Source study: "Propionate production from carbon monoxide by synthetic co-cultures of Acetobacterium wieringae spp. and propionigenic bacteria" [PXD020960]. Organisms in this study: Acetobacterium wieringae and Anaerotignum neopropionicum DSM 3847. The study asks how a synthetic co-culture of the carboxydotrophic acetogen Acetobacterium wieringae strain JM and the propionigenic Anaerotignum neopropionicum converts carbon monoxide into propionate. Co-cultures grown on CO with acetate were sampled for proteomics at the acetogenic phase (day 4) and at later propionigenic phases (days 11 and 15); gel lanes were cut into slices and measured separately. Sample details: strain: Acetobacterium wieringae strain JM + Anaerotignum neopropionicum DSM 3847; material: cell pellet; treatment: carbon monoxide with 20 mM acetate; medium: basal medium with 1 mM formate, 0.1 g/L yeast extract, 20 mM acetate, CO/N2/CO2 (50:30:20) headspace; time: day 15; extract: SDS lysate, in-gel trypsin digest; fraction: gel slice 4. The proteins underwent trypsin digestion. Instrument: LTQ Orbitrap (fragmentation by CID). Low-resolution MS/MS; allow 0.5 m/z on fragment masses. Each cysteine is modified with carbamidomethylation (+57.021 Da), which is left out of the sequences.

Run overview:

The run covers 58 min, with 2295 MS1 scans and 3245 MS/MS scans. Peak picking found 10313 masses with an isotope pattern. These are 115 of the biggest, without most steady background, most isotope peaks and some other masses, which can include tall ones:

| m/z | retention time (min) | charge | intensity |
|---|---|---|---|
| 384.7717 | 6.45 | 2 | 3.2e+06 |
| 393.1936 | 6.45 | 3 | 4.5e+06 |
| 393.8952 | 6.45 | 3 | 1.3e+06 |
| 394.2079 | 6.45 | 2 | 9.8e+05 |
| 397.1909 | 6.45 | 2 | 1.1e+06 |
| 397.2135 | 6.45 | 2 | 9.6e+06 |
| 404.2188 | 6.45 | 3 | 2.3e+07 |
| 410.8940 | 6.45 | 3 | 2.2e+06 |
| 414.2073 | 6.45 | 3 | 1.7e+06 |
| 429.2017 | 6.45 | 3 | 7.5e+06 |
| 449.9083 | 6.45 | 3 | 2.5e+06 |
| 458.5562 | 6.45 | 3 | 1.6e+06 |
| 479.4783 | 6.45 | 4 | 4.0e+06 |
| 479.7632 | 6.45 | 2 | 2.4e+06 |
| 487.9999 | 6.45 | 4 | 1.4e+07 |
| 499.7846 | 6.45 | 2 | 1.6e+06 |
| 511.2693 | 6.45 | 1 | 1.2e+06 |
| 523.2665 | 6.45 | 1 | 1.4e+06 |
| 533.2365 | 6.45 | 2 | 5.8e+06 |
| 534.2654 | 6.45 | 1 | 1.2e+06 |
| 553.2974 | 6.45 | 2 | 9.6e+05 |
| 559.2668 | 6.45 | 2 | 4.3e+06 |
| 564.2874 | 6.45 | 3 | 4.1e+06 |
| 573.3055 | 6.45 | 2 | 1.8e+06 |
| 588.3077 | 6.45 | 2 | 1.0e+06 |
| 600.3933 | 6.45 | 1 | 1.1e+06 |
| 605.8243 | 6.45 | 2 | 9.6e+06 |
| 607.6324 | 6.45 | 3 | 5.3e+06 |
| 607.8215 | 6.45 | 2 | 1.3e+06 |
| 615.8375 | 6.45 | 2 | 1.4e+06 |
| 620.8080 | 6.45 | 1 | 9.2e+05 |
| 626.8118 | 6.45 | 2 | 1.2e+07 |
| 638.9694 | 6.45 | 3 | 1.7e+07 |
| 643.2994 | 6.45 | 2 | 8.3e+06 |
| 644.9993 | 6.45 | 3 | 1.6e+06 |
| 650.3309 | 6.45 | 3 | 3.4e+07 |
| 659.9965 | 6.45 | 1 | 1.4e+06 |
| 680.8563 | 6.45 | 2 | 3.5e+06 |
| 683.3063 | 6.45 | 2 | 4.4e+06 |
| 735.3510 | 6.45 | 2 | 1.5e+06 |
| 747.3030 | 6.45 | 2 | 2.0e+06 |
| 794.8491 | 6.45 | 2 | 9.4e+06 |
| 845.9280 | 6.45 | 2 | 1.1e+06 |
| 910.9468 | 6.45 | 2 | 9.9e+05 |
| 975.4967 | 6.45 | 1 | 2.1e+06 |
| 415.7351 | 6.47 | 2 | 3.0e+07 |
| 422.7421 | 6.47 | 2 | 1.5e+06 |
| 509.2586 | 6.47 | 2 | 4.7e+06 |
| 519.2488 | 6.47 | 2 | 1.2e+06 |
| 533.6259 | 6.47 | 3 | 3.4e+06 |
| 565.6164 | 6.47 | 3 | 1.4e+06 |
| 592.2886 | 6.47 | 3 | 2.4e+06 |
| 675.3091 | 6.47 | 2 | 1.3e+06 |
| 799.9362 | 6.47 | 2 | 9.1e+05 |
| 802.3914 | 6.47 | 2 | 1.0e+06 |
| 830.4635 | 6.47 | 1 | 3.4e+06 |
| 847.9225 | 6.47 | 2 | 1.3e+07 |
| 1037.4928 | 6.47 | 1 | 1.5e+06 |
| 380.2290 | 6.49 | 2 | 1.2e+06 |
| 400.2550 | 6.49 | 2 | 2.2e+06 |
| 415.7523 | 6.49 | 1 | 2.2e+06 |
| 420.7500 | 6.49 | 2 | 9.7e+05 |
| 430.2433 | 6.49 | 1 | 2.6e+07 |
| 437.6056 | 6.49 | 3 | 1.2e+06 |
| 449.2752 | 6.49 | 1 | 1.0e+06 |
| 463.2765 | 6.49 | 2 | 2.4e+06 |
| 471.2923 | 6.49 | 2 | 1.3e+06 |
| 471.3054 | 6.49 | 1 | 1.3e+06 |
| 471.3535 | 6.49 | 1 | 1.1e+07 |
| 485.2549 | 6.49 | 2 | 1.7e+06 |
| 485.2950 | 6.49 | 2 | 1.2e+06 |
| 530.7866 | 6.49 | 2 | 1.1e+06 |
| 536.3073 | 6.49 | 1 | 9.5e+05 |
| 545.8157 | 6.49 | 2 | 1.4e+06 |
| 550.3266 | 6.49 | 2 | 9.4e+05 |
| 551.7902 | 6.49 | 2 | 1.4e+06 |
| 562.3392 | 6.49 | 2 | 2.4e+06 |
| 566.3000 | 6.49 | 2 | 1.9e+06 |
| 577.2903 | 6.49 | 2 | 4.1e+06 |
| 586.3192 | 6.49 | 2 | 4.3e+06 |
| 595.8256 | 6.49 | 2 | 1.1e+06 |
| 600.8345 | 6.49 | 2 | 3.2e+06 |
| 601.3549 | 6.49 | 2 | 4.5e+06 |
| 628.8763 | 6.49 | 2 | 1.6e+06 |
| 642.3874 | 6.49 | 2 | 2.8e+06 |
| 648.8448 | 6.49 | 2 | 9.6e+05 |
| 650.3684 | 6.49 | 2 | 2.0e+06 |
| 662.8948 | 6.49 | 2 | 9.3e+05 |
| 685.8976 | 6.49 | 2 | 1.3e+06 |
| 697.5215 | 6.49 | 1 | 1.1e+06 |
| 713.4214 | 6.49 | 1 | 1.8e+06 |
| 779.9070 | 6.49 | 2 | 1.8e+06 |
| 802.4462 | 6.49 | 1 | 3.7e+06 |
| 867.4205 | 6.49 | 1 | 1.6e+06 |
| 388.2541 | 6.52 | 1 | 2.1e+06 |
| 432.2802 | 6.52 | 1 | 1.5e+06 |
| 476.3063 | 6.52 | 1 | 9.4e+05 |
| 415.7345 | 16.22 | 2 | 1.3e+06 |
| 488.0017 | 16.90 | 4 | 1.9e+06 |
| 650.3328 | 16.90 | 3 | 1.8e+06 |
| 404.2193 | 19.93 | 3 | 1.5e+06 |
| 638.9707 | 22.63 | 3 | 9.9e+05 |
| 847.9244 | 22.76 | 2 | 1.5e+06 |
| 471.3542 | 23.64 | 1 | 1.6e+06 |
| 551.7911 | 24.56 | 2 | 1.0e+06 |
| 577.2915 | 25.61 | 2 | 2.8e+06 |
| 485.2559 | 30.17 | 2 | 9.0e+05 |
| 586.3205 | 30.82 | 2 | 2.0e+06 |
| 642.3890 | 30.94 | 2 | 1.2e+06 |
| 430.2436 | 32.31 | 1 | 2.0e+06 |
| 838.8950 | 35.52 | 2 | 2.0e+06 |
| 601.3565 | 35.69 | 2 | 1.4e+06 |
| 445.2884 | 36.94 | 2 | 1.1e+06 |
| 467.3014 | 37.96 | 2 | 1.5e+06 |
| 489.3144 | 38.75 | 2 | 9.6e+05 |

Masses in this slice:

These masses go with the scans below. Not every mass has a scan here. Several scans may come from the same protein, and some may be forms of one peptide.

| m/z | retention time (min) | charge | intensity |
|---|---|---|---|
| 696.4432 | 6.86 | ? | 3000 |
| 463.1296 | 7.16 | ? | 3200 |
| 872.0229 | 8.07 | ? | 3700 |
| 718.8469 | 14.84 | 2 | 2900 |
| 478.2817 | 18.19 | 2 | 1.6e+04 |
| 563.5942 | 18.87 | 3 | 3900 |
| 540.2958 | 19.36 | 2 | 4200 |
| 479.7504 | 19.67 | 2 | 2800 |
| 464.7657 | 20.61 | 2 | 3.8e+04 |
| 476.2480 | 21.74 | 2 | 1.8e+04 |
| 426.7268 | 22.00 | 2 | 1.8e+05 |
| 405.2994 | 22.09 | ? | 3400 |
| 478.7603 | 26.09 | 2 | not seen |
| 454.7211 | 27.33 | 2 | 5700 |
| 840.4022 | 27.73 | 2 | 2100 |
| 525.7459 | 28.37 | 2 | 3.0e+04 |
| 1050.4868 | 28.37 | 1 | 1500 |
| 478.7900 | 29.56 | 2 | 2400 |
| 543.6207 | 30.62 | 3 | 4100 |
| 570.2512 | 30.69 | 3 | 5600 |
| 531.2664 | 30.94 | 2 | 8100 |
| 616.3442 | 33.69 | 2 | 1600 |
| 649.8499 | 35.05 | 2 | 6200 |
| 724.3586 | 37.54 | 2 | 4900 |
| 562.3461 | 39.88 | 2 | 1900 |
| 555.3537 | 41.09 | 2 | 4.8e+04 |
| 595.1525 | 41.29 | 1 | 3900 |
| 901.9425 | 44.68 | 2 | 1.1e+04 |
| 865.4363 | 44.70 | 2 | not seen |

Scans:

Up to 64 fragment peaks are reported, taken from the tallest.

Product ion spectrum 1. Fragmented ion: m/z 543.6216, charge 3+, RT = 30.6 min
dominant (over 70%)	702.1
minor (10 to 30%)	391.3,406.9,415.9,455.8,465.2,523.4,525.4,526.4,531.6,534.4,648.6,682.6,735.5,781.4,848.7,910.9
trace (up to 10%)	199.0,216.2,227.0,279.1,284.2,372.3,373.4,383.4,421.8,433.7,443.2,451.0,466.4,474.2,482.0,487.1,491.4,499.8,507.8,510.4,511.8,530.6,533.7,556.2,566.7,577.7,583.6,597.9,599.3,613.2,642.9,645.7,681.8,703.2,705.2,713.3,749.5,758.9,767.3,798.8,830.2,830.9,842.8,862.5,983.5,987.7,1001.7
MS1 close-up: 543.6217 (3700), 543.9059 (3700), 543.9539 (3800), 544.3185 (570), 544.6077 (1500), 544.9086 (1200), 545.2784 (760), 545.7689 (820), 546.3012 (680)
Putative IDs:
* RPESLVVEATDLDGK | 99%
Source protein: Peptide deformylase (def, A0A1F2PHA3, Acetobacterium wieringae)
Peaks accounted for: 391.3 -> b7++, 682.6 -> b6+, 648.6 -> y6+, 848.7 -> y8+, 910.9 -> b8+, 491.4 -> b9++, 583.6 -> b5+, 383.4 -> b3+

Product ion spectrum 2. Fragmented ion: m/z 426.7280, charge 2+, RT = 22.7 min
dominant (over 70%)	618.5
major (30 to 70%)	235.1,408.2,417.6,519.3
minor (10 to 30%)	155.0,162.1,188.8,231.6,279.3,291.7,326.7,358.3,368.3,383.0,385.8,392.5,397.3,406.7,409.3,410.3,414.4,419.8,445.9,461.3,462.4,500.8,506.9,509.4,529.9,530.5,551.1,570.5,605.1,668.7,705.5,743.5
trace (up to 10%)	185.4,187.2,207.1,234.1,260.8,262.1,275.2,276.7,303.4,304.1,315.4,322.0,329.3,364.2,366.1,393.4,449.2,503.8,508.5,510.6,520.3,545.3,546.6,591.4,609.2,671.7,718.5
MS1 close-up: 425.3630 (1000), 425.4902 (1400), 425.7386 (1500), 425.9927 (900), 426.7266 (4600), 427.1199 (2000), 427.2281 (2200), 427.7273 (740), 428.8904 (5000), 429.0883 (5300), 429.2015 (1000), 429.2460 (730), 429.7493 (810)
Putative IDs:
* FSVGDTVK | 55%
Source protein: Large ribosomal subunit protein bL19 (rplS, A0A1F2PP42, Acetobacterium wieringae), if the peptide is right
Peaks accounted for: 618.5 -> y6+, 519.3 -> y5+, 417.6 -> parent-H2O++, 235.1 -> b2+, 705.5 -> y7+, 462.4 -> y4+, 520.3 -> y5+ 13C, 207.1 -> a2+, 329.3 -> y3-H2O+

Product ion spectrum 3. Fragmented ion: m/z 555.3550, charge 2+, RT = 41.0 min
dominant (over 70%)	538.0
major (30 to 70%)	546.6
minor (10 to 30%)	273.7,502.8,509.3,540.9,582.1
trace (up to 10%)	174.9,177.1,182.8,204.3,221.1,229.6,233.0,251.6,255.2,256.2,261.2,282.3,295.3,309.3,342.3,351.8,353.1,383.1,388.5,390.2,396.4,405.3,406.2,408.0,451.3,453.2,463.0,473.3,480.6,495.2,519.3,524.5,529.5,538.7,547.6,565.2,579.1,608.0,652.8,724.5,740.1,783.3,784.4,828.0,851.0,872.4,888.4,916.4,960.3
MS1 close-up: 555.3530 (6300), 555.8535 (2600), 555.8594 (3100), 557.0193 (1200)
Putative IDs:
* PLANVLNKLK | 60%
Source protein: Anthranilate phosphoribosyltransferase (trpD, A0A5D0WWH6, Acetobacterium wieringae), if the peptide is right
Peaks accounted for: 546.6 -> parent-H2O++, 495.2 -> b5+

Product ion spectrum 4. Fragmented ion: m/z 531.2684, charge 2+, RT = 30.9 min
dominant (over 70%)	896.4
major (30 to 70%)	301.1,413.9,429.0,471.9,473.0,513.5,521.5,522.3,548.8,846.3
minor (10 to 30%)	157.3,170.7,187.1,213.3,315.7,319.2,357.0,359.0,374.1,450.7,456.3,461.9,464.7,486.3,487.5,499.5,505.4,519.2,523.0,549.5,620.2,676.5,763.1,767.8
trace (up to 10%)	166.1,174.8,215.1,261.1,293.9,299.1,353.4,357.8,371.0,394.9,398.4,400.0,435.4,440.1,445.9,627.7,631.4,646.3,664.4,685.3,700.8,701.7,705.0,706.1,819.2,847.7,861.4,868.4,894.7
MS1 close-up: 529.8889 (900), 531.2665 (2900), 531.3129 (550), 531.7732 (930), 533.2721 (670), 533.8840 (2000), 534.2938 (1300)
Putative IDs:
* VGAAVDSPAGAF | 98%
Source protein: Clostridial hydrophobic W (FXB42_07820, A0A5D0WNU2, Acetobacterium wieringae)
Peaks accounted for: 513.5 -> b6+, 549.5 -> y6+, 157.3 -> b2+, 166.1 -> y1+, 398.4 -> b5+, 664.4 -> y7+, 646.3 -> y7-H2O+

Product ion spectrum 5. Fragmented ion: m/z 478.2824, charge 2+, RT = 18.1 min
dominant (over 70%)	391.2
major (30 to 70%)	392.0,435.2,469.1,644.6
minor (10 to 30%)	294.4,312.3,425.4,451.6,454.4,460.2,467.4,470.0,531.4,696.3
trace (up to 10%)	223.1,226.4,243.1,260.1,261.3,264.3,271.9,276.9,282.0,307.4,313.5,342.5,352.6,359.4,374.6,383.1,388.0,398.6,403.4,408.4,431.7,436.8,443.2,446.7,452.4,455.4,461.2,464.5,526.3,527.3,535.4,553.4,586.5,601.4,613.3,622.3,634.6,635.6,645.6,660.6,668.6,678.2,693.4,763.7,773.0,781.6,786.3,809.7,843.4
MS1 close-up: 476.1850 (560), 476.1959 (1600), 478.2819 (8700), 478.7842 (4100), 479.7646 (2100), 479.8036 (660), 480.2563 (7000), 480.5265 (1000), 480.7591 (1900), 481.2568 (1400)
Putative IDs:
* SSHITAVLK | 99%
Source protein: Large ribosomal subunit protein uL22 (rplV, A0A1F2PM51, Acetobacterium wieringae)
Peaks accounted for: 391.2 -> y7++, 644.6 -> y6+, 469.1 -> parent-H2O++, 435.2 -> y8++, 312.3 -> b3+, 531.4 -> y5+, 425.4 -> b4+, 294.4 -> b3-H2O+, 696.3 -> b7+, 781.6 -> y7+, 809.7 -> b8+, 359.4 -> y3+, 763.7 -> y7-H2O+, 645.6 -> y6+ 13C, 526.3 -> b5+

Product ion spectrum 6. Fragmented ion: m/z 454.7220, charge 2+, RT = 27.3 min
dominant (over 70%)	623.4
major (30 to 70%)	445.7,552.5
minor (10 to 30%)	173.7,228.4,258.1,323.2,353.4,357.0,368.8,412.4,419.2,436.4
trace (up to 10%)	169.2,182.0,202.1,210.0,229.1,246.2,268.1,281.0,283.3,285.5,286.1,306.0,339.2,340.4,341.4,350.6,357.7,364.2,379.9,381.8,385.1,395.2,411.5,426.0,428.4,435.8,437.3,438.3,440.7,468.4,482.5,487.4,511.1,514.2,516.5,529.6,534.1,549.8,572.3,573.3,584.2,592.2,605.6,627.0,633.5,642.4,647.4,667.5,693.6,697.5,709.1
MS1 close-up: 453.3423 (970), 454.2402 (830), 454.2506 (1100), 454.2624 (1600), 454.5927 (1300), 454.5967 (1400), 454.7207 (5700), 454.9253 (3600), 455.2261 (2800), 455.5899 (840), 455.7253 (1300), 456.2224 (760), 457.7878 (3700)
Putative IDs:
* DGLAEFEK | 60%
Source protein: GatB/YqeY domain-containing protein (ACWI_25110, A0A1F2PG78, Acetobacterium wieringae), if the peptide is right
Peaks accounted for: 623.4 -> y5+, 445.7 -> parent-H2O++, 552.5 -> y4+, 357.0 -> b4+, 368.8 -> y6++, 258.1 -> a3+ or y2-H2O+, 286.1 -> b3+, 339.2 -> b4-H2O+

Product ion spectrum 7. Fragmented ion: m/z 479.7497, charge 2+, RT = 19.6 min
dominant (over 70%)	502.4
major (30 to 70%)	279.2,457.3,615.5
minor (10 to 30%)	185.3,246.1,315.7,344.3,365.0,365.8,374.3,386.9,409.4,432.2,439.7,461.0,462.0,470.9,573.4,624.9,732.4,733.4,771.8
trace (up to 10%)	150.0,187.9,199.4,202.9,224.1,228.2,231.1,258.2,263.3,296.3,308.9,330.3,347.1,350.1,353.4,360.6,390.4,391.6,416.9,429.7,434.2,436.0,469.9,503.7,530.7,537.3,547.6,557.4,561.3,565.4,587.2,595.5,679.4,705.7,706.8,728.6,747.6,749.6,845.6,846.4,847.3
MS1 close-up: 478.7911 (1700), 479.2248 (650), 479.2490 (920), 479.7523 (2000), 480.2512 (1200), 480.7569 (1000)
Putative IDs:
* DDLIQQAR | 95%
Source protein: GatB/YqeY domain-containing protein (ACWI_25110, A0A1F2PG78, Acetobacterium wieringae)
Peaks accounted for: 502.4 -> y4+, 457.3 -> b4+, 615.5 -> y5+, 365.0 -> y6++, 374.3 -> y3+, 470.9 -> parent-H2O++, 344.3 -> b3+, 246.1 -> y2+, 728.6 -> y6+, 228.2 -> y2-H2O+, 231.1 -> b2+

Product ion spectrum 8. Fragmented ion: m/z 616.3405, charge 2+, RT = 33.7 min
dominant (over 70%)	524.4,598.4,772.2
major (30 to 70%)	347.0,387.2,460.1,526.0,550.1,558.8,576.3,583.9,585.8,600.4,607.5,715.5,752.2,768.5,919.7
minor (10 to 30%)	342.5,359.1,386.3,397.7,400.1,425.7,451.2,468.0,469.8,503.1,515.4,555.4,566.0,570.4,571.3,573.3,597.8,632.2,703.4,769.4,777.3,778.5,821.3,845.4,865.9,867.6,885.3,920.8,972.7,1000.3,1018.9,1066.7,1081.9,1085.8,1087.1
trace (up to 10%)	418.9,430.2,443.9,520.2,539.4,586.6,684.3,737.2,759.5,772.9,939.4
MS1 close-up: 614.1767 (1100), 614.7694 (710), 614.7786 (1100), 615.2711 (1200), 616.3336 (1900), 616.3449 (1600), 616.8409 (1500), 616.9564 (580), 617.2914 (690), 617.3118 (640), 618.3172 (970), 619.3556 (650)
Putative IDs:
* ALQFGDGPVSIK | 99%
Source protein: HTH-type transcriptional regulator CymR (cymR_1, A0A1F2PHD9, Acetobacterium wieringae)
Peaks accounted for: 772.2 -> y8+, 524.4 -> y10++, 919.7 -> y9+, 607.5 -> parent-H2O++, 460.1 -> b4+, 715.5 -> y7+, 347.0 -> y3+, 600.4 -> y6+, 885.3 -> b9+, 920.8 -> y9+ 13C, 632.2 -> b6+

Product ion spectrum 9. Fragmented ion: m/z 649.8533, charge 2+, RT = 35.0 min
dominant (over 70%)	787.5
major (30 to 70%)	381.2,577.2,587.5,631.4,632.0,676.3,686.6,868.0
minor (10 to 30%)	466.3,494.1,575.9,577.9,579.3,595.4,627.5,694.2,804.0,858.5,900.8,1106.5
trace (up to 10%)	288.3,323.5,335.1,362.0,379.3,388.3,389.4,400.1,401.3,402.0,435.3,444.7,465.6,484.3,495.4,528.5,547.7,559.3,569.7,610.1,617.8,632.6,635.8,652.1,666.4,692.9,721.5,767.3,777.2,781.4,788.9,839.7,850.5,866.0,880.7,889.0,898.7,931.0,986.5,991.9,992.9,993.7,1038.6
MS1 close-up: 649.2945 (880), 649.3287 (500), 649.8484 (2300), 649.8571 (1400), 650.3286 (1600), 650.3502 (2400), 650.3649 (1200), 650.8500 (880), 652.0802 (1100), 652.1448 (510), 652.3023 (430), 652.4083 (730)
Putative IDs:
* EPGDITVGEIIR | 99%
Source protein: HTH-type transcriptional regulator CymR (cymR_1, A0A1F2PHD9, Acetobacterium wieringae)
Peaks accounted for: 787.5 -> y7+, 587.5 -> y5+, 686.6 -> y6+, 381.2 -> b4-H2O+, 900.8 -> y8+, 595.4 -> b6-H2O+, 401.3 -> y3+, 880.7 -> b9-H2O+, 288.3 -> y2+, 484.3 -> a5+, 898.7 -> b9+

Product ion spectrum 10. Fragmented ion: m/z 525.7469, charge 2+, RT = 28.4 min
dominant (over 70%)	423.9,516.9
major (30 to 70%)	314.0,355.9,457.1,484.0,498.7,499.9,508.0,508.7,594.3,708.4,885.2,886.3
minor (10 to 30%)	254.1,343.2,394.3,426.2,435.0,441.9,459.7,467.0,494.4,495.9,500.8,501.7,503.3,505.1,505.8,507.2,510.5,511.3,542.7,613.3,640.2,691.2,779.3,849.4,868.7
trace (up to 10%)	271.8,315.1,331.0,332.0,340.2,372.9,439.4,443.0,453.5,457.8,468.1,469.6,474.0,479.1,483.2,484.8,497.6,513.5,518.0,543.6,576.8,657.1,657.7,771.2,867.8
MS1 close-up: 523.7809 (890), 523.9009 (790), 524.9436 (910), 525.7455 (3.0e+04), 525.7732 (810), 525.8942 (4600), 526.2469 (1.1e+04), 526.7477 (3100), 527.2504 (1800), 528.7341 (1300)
Putative IDs:
* SALANAENNF | 99%
Source protein: Large ribosomal subunit protein uL22 (rplV, A0A1F2PM51, Acetobacterium wieringae)
Peaks accounted for: 516.9 -> parent-H2O++, 594.3 -> y5+, 885.2 -> b9+, 708.4 -> y6+, 457.1 -> b5+, 886.3 -> b9+ 13C, 343.2 -> b4+, 394.3 -> y3+, 779.3 -> y7+, 640.2 -> b7-NH3+, 505.1 -> y4-H2O+, 254.1 -> b3-H2O+, 691.2 -> y6-NH3+, 771.2 -> b8+, 439.4 -> b5-H2O+, 657.1 -> b7+

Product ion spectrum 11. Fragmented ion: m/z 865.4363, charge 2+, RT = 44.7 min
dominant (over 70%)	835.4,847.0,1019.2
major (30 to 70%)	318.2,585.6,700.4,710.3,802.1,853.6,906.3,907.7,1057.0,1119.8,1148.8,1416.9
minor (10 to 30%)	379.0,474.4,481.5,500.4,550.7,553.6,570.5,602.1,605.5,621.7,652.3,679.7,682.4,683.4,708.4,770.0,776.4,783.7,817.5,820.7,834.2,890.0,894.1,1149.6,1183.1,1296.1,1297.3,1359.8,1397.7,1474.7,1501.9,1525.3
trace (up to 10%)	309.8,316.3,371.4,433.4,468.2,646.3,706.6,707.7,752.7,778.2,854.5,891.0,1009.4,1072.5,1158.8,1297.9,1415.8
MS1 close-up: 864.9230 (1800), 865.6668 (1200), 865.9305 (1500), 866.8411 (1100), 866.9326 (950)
Putative IDs:
* ALEGPIELAECIDGGGK picked at isotope +1 | 99%
Source protein: HTH-type transcriptional regulator CymR (cymR_1, A0A1F2PHD9, Acetobacterium wieringae)
Peaks accounted for: 835.4 -> y8+, 1019.2 -> y10+, 906.3 -> y9+, 710.3 -> b7+, 318.2 -> y4+, 1148.8 -> y11+, 682.4 -> a7+, 679.7 -> y13++, 708.4 -> y14++, 1415.8 -> y14+, 468.2 -> b5+

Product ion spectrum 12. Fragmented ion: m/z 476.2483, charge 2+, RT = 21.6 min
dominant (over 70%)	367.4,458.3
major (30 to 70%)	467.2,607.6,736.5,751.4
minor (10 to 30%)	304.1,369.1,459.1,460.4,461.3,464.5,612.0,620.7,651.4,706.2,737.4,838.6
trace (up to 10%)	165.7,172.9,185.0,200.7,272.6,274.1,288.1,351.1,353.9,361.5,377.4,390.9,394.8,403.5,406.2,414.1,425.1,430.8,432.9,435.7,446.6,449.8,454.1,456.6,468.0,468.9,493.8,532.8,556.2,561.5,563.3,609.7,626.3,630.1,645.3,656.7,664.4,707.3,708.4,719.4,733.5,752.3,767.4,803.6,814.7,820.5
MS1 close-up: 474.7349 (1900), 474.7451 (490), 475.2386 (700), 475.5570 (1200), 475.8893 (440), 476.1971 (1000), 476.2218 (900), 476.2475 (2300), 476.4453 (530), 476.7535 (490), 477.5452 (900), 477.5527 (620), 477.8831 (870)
Putative IDs:
* ISSGFGVER | 99%
Source protein: Large ribosomal subunit protein bL19 (rplS, A0A1F2PP42, Acetobacterium wieringae)
Peaks accounted for: 367.4 -> y7-H2O++, 751.4 -> y7+, 467.2 -> parent-H2O++, 607.6 -> y5+, 460.4 -> y4+, 838.6 -> y8+, 304.1 -> y2+, 664.4 -> y6+, 733.5 -> y7-H2O+, 752.3 -> y7+ 13C, 403.5 -> y3+, 820.5 -> y8-H2O+

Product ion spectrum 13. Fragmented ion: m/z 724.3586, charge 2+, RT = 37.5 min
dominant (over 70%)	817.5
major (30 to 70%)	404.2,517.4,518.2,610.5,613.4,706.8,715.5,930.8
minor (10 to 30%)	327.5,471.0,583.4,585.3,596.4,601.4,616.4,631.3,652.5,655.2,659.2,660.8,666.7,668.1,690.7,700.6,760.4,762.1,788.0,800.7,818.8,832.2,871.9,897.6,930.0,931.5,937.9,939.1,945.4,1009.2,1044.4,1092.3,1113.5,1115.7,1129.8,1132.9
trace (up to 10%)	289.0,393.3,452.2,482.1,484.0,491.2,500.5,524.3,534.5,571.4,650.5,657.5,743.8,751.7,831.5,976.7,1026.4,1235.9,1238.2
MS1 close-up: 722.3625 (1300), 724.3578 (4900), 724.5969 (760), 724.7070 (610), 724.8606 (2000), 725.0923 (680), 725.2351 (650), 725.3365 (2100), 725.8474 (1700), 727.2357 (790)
Putative IDs:
* DISDSISNVIDNR | 99%
Source protein: HTH-type transcriptional regulator CymR (cymR_1, A0A1F2PHD9, Acetobacterium wieringae)
Peaks accounted for: 817.5 -> y7+, 517.4 -> y4+, 613.4 -> b6-H2O+, 610.5 -> y11++, 715.5 -> parent-H2O++, 404.2 -> y3+, 930.8 -> y8+, 631.3 -> b6+, 931.5 -> b9+, 1044.4 -> b10+, 616.4 -> y5+, 289.0 -> y2+, 1026.4 -> b10-H2O+

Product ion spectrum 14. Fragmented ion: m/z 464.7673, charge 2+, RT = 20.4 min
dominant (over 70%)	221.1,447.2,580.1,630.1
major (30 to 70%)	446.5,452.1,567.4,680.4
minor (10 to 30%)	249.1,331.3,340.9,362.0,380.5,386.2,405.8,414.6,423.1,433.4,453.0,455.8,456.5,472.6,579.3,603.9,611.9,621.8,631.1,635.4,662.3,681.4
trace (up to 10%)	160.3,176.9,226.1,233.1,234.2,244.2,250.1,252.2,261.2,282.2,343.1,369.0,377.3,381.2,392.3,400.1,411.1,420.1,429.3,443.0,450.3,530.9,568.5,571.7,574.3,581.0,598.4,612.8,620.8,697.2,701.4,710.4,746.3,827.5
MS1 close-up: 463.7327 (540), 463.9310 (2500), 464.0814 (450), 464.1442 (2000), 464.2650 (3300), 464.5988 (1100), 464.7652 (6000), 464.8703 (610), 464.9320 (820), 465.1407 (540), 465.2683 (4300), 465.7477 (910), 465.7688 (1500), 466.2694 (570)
Putative IDs:
* TFLVHSPK | 99%
Source protein: Large ribosomal subunit protein bL19 (rplS, A0A1F2PP42, Acetobacterium wieringae)
Peaks accounted for: 221.1 -> a2+, 680.4 -> y6+, 567.4 -> y5+, 249.1 -> b2+, 331.3 -> y3+, 455.8 -> parent-H2O++, 681.4 -> y6+ 13C, 340.9 -> y6++, 450.3 -> y4-H2O+, 568.5 -> y5+ 13C, 598.4 -> b5+, 827.5 -> y7+, 244.2 -> y2+

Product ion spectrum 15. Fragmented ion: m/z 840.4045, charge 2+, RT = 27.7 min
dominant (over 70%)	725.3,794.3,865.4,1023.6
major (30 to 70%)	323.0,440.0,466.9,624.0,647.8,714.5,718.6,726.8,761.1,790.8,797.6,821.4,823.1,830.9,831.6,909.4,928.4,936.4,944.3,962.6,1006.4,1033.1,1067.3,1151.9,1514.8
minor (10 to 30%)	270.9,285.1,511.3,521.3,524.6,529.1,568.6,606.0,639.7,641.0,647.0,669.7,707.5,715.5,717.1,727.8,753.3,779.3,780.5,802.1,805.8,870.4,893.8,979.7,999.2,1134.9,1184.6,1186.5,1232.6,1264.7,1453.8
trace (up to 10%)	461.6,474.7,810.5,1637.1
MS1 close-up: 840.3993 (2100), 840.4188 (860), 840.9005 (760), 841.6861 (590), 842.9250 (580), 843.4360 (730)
Putative IDs:
* TEANLQSAFAGESQAR | 99%
Source protein: Rubrerythrin-1 (rbr1, A0A136WHV6, Anaerotignum neopropionicum)
Peaks accounted for: 1023.6 -> y10+, 865.4 -> y8+, 831.6 -> parent-H2O++, 797.6 -> b8-H2O+, 936.4 -> y9+, 718.6 -> y7+, 962.6 -> b9+, 1151.9 -> y11+, 1264.7 -> y12+, 511.3 -> b5-H2O+, 461.6 -> y4+

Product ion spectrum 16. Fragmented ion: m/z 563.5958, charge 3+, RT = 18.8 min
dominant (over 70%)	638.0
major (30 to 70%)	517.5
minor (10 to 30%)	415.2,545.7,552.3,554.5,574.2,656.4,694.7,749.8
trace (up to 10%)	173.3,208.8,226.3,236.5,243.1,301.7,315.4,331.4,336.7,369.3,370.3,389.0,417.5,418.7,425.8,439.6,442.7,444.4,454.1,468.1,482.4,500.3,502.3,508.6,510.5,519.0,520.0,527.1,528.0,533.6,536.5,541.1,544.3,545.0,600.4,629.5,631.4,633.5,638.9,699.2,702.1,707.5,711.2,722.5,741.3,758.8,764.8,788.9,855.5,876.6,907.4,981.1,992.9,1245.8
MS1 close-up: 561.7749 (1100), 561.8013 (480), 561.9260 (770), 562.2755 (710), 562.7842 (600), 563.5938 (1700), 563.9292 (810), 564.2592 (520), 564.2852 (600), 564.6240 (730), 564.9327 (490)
Putative IDs:
* GDEIQIEANGDDEKR | 99%
Source protein: HPr family phosphocarrier protein (FXB42_11030, A0A5D0WL74, Acetobacterium wieringae)
Peaks accounted for: 638.0 -> y11++, 517.5 -> y9++, 574.2 -> y10++, 694.7 -> y12++, 749.8 -> y13-H2O++ or b14-NH3++, 656.4 -> b6+, 415.2 -> b4+, 545.0 -> y14+++, 758.8 -> y13++, 417.5 -> y7++

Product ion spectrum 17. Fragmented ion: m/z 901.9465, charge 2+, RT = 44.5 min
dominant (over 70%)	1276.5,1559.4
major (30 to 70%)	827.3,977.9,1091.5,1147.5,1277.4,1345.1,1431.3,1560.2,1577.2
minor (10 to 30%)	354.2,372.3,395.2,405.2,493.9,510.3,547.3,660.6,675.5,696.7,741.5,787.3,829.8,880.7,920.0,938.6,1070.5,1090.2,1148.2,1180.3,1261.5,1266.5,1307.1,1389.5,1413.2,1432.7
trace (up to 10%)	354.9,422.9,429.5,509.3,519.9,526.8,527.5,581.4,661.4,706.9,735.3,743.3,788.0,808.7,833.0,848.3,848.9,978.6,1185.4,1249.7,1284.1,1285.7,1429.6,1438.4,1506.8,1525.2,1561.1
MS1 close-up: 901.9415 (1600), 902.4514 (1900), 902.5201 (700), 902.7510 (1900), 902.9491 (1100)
Putative IDs:
* NLEGIEGLEDDVFQPK | 99%
Source protein: Ribosome hibernation promoting factor (raiA, A0A1F2PKE6, Acetobacterium wieringae)
Peaks accounted for: 1559.4 -> b14+, 1276.5 -> y11+, 1147.5 -> y10+, 1560.2 -> b14+ 13C, 1277.4 -> y11+ 13C, 1266.5 -> b12-H2O+, 372.3 -> y3+, 1070.5 -> b10+, 510.3 -> b5-NH3+, 1389.5 -> y12+, 354.2 -> y3-H2O+, 1185.4 -> b11+, 1429.6 -> y13-NH3+, 509.3 -> b5-H2O+, 848.3 -> y7+

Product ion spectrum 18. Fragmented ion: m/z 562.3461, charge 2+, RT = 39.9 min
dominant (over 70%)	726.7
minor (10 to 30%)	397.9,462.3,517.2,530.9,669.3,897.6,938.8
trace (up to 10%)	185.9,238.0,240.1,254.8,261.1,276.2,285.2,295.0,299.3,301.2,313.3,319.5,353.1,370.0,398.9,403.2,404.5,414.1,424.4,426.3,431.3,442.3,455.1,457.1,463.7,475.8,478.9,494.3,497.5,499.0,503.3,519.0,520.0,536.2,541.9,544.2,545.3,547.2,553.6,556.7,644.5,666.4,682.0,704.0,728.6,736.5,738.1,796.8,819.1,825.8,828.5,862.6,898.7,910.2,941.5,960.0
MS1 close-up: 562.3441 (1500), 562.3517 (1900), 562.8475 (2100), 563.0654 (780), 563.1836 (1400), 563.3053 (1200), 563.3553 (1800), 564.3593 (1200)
Putative IDs:
* GQIVPIIDIR | 70%
* LIDILNPTPK | 10%
Source protein: Chemotaxis protein CheW (cheW_2, A0A136WC44, Anaerotignum neopropionicum), if the peptide is right
Fragments explained for the leading candidate: 726.7 -> y6+, 938.8 -> y8+, 403.2 -> y3+, 299.3 -> b3+

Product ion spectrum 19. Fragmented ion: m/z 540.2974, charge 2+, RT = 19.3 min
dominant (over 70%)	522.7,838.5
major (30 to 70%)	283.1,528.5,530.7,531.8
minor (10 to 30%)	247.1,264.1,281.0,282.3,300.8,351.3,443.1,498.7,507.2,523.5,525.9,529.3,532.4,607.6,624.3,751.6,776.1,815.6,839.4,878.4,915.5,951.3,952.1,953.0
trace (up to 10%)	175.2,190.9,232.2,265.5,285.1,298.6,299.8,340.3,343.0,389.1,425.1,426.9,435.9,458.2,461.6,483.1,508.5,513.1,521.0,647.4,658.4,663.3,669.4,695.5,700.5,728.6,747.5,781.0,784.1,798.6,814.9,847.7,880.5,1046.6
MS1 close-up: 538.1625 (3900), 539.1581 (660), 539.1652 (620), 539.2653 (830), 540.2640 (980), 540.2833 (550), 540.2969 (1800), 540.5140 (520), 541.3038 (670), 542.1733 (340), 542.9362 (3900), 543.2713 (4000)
Compared with scan 12, the neutral mass is about 128.10 Da heavier. Shared peaks include that scan's y5+, y7+ and y8+.
Putative IDs:
* KISSGFGVER | 99%
Source protein: Large ribosomal subunit protein bL19 (rplS, A0A1F2PP42, Acetobacterium wieringae)
Peaks accounted for: 838.5 -> y8+, 751.6 -> y7+, 839.4 -> y8+ 13C, 607.6 -> y5+, 175.2 -> y1+, 647.4 -> y6-NH3+

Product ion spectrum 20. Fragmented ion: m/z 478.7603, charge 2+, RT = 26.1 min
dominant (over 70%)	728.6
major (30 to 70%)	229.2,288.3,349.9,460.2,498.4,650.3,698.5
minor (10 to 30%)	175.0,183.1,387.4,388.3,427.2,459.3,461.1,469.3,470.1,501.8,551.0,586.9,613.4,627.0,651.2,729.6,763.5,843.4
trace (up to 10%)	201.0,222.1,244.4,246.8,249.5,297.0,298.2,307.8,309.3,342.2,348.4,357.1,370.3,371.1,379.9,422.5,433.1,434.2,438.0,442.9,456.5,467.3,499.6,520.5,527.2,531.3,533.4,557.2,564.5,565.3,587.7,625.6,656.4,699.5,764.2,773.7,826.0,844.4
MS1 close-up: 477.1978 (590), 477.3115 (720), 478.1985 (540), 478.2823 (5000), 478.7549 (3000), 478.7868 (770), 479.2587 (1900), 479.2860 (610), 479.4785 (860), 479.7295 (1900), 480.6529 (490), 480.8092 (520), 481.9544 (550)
Putative IDs:
* IDDDPILR | 99%
Source protein: Peptide deformylase (def, A0A1F2PHA3, Acetobacterium wieringae)
Peaks accounted for: 728.6 -> y6+, 288.3 -> y2+, 498.4 -> y4+, 229.2 -> b2+, 729.6 -> y6+ 13C, 459.3 -> b4+, 175.0 -> y1+, 843.4 -> y7+, 613.4 -> y5+, 844.4 -> y7+ 13C

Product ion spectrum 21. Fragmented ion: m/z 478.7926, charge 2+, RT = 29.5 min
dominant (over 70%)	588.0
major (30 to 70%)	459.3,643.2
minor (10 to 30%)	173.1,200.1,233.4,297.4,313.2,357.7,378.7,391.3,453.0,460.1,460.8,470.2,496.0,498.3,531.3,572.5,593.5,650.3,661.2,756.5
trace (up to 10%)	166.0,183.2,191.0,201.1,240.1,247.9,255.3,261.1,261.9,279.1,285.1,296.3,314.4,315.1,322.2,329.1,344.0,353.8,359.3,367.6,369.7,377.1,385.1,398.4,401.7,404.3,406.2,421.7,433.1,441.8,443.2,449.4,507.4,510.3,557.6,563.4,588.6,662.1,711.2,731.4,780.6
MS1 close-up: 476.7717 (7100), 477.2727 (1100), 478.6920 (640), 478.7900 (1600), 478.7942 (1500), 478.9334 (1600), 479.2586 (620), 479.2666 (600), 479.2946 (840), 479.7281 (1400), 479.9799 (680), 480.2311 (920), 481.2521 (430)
Putative IDs:
* SILALTPNK | 98%
Source protein: Large ribosomal subunit protein uL22 (rplV, A0A1F2PM51, Acetobacterium wieringae)
Peaks accounted for: 459.3 -> y4+, 643.2 -> y6+, 756.5 -> y7+, 498.3 -> b5+, 173.1 -> a2+, 572.5 -> y5+, 378.7 -> y7++, 385.1 -> b4+, 261.1 -> y2+, 183.2 -> b2-H2O+, 296.3 -> b3-H2O+, 322.2 -> y6++

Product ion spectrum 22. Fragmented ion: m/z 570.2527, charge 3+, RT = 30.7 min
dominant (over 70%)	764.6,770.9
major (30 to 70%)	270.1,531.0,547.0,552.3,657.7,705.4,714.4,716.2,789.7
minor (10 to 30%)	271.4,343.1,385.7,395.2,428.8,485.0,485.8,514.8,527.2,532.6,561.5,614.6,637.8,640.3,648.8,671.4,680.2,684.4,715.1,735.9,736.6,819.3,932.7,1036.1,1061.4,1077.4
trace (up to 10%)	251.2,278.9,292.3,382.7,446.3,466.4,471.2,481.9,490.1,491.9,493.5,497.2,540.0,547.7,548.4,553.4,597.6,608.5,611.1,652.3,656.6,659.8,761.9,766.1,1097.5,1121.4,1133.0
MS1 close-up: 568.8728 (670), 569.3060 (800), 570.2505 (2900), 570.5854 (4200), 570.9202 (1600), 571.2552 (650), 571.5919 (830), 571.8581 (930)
Putative IDs: no reliable match

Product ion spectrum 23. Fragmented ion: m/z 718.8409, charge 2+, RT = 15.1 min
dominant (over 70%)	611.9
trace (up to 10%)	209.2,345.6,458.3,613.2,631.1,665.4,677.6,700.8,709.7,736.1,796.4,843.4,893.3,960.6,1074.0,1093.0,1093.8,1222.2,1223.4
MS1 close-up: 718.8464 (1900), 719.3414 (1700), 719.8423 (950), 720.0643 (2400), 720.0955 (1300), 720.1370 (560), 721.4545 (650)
Putative IDs: unidentified

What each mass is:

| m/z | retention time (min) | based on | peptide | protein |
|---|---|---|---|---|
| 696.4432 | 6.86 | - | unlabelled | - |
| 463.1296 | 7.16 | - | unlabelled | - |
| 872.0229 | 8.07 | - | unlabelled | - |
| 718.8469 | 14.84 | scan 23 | unlabelled | - |
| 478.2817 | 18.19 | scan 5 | SSHITAVLK | rplV |
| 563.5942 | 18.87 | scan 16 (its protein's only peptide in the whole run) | GDEIQIEANGDDEKR | HPr family phosphocarrier protein (A0A5D0WL74) (rests on one peptide) |
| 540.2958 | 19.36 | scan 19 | KISSGFGVER | rplS |
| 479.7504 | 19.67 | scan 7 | DDLIQQAR | GatB/YqeY domain-containing protein (A0A1F2PG78) |
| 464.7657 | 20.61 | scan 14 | TFLVHSPK | rplS |
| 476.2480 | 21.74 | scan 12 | ISSGFGVER | rplS |
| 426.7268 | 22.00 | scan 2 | FSVGDTVK (uncertain) | rplS, if the peptide is right |
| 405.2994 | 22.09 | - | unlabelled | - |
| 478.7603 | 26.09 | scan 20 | IDDDPILR | def |
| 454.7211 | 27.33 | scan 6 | DGLAEFEK (uncertain) | GatB/YqeY domain-containing protein (A0A1F2PG78), if the peptide is right |
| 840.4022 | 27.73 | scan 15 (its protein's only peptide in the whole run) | TEANLQSAFAGESQAR | rbr1 (rests on one peptide) |
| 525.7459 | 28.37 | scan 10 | SALANAENNF | rplV |
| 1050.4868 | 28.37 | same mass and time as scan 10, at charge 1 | SALANAENNF | rplV |
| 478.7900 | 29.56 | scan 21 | SILALTPNK | rplV |
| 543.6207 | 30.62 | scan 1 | RPESLVVEATDLDGK | def |
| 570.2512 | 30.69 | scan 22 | unlabelled | - |
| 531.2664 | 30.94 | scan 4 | VGAAVDSPAGAF | Clostridial hydrophobic W (A0A5D0WNU2) |
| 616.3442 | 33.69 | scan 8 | ALQFGDGPVSIK | HTH-type transcriptional regulator CymR (A0A1F2PHD9) |
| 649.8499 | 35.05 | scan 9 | EPGDITVGEIIR | HTH-type transcriptional regulator CymR (A0A1F2PHD9) |
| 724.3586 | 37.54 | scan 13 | DISDSISNVIDNR | HTH-type transcriptional regulator CymR (A0A1F2PHD9) |
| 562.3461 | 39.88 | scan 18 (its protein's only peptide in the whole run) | GQIVPIIDIR (uncertain) | Chemotaxis protein CheW (A0A136WC44), if the peptide is right (rests on one peptide) |
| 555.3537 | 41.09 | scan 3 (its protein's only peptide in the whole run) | PLANVLNKLK (uncertain) | trpD, if the peptide is right (rests on one peptide) |
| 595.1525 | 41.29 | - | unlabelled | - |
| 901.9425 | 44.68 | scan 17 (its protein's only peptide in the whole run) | NLEGIEGLEDDVFQPK | raiA (rests on one peptide) |
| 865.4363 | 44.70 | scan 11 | ALEGPIELAECIDGGGK picked at isotope +1 | HTH-type transcriptional regulator CymR (A0A1F2PHD9) |

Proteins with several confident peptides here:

- Scans 1 and 20: 2 peptides of Peptide deformylase (def, A0A1F2PHA3, Acetobacterium wieringae). These scans cover residues 8-15 and 100-114 of its 146 residues.
- Scans 5, 10 and 21: 3 peptides of Large ribosomal subunit protein uL22 (rplV, A0A1F2PM51, Acetobacterium wieringae). These scans cover residues 34-42, 53-62 and 100-108 of its 111 residues.
- Scans 8, 9, 11 and 13: 4 peptides of HTH-type transcriptional regulator CymR (cymR_1, A0A1F2PHD9, Acetobacterium wieringae). These scans cover residues 18-29, 70-98 and 115-127 of its 135 residues.
- Scans 12, 14 and 19: 3 peptides of Large ribosomal subunit protein bL19 (rplS, A0A1F2PP42, Acetobacterium wieringae). These scans cover residues 62-79 of its 114 residues. Scan 2 may belong here too.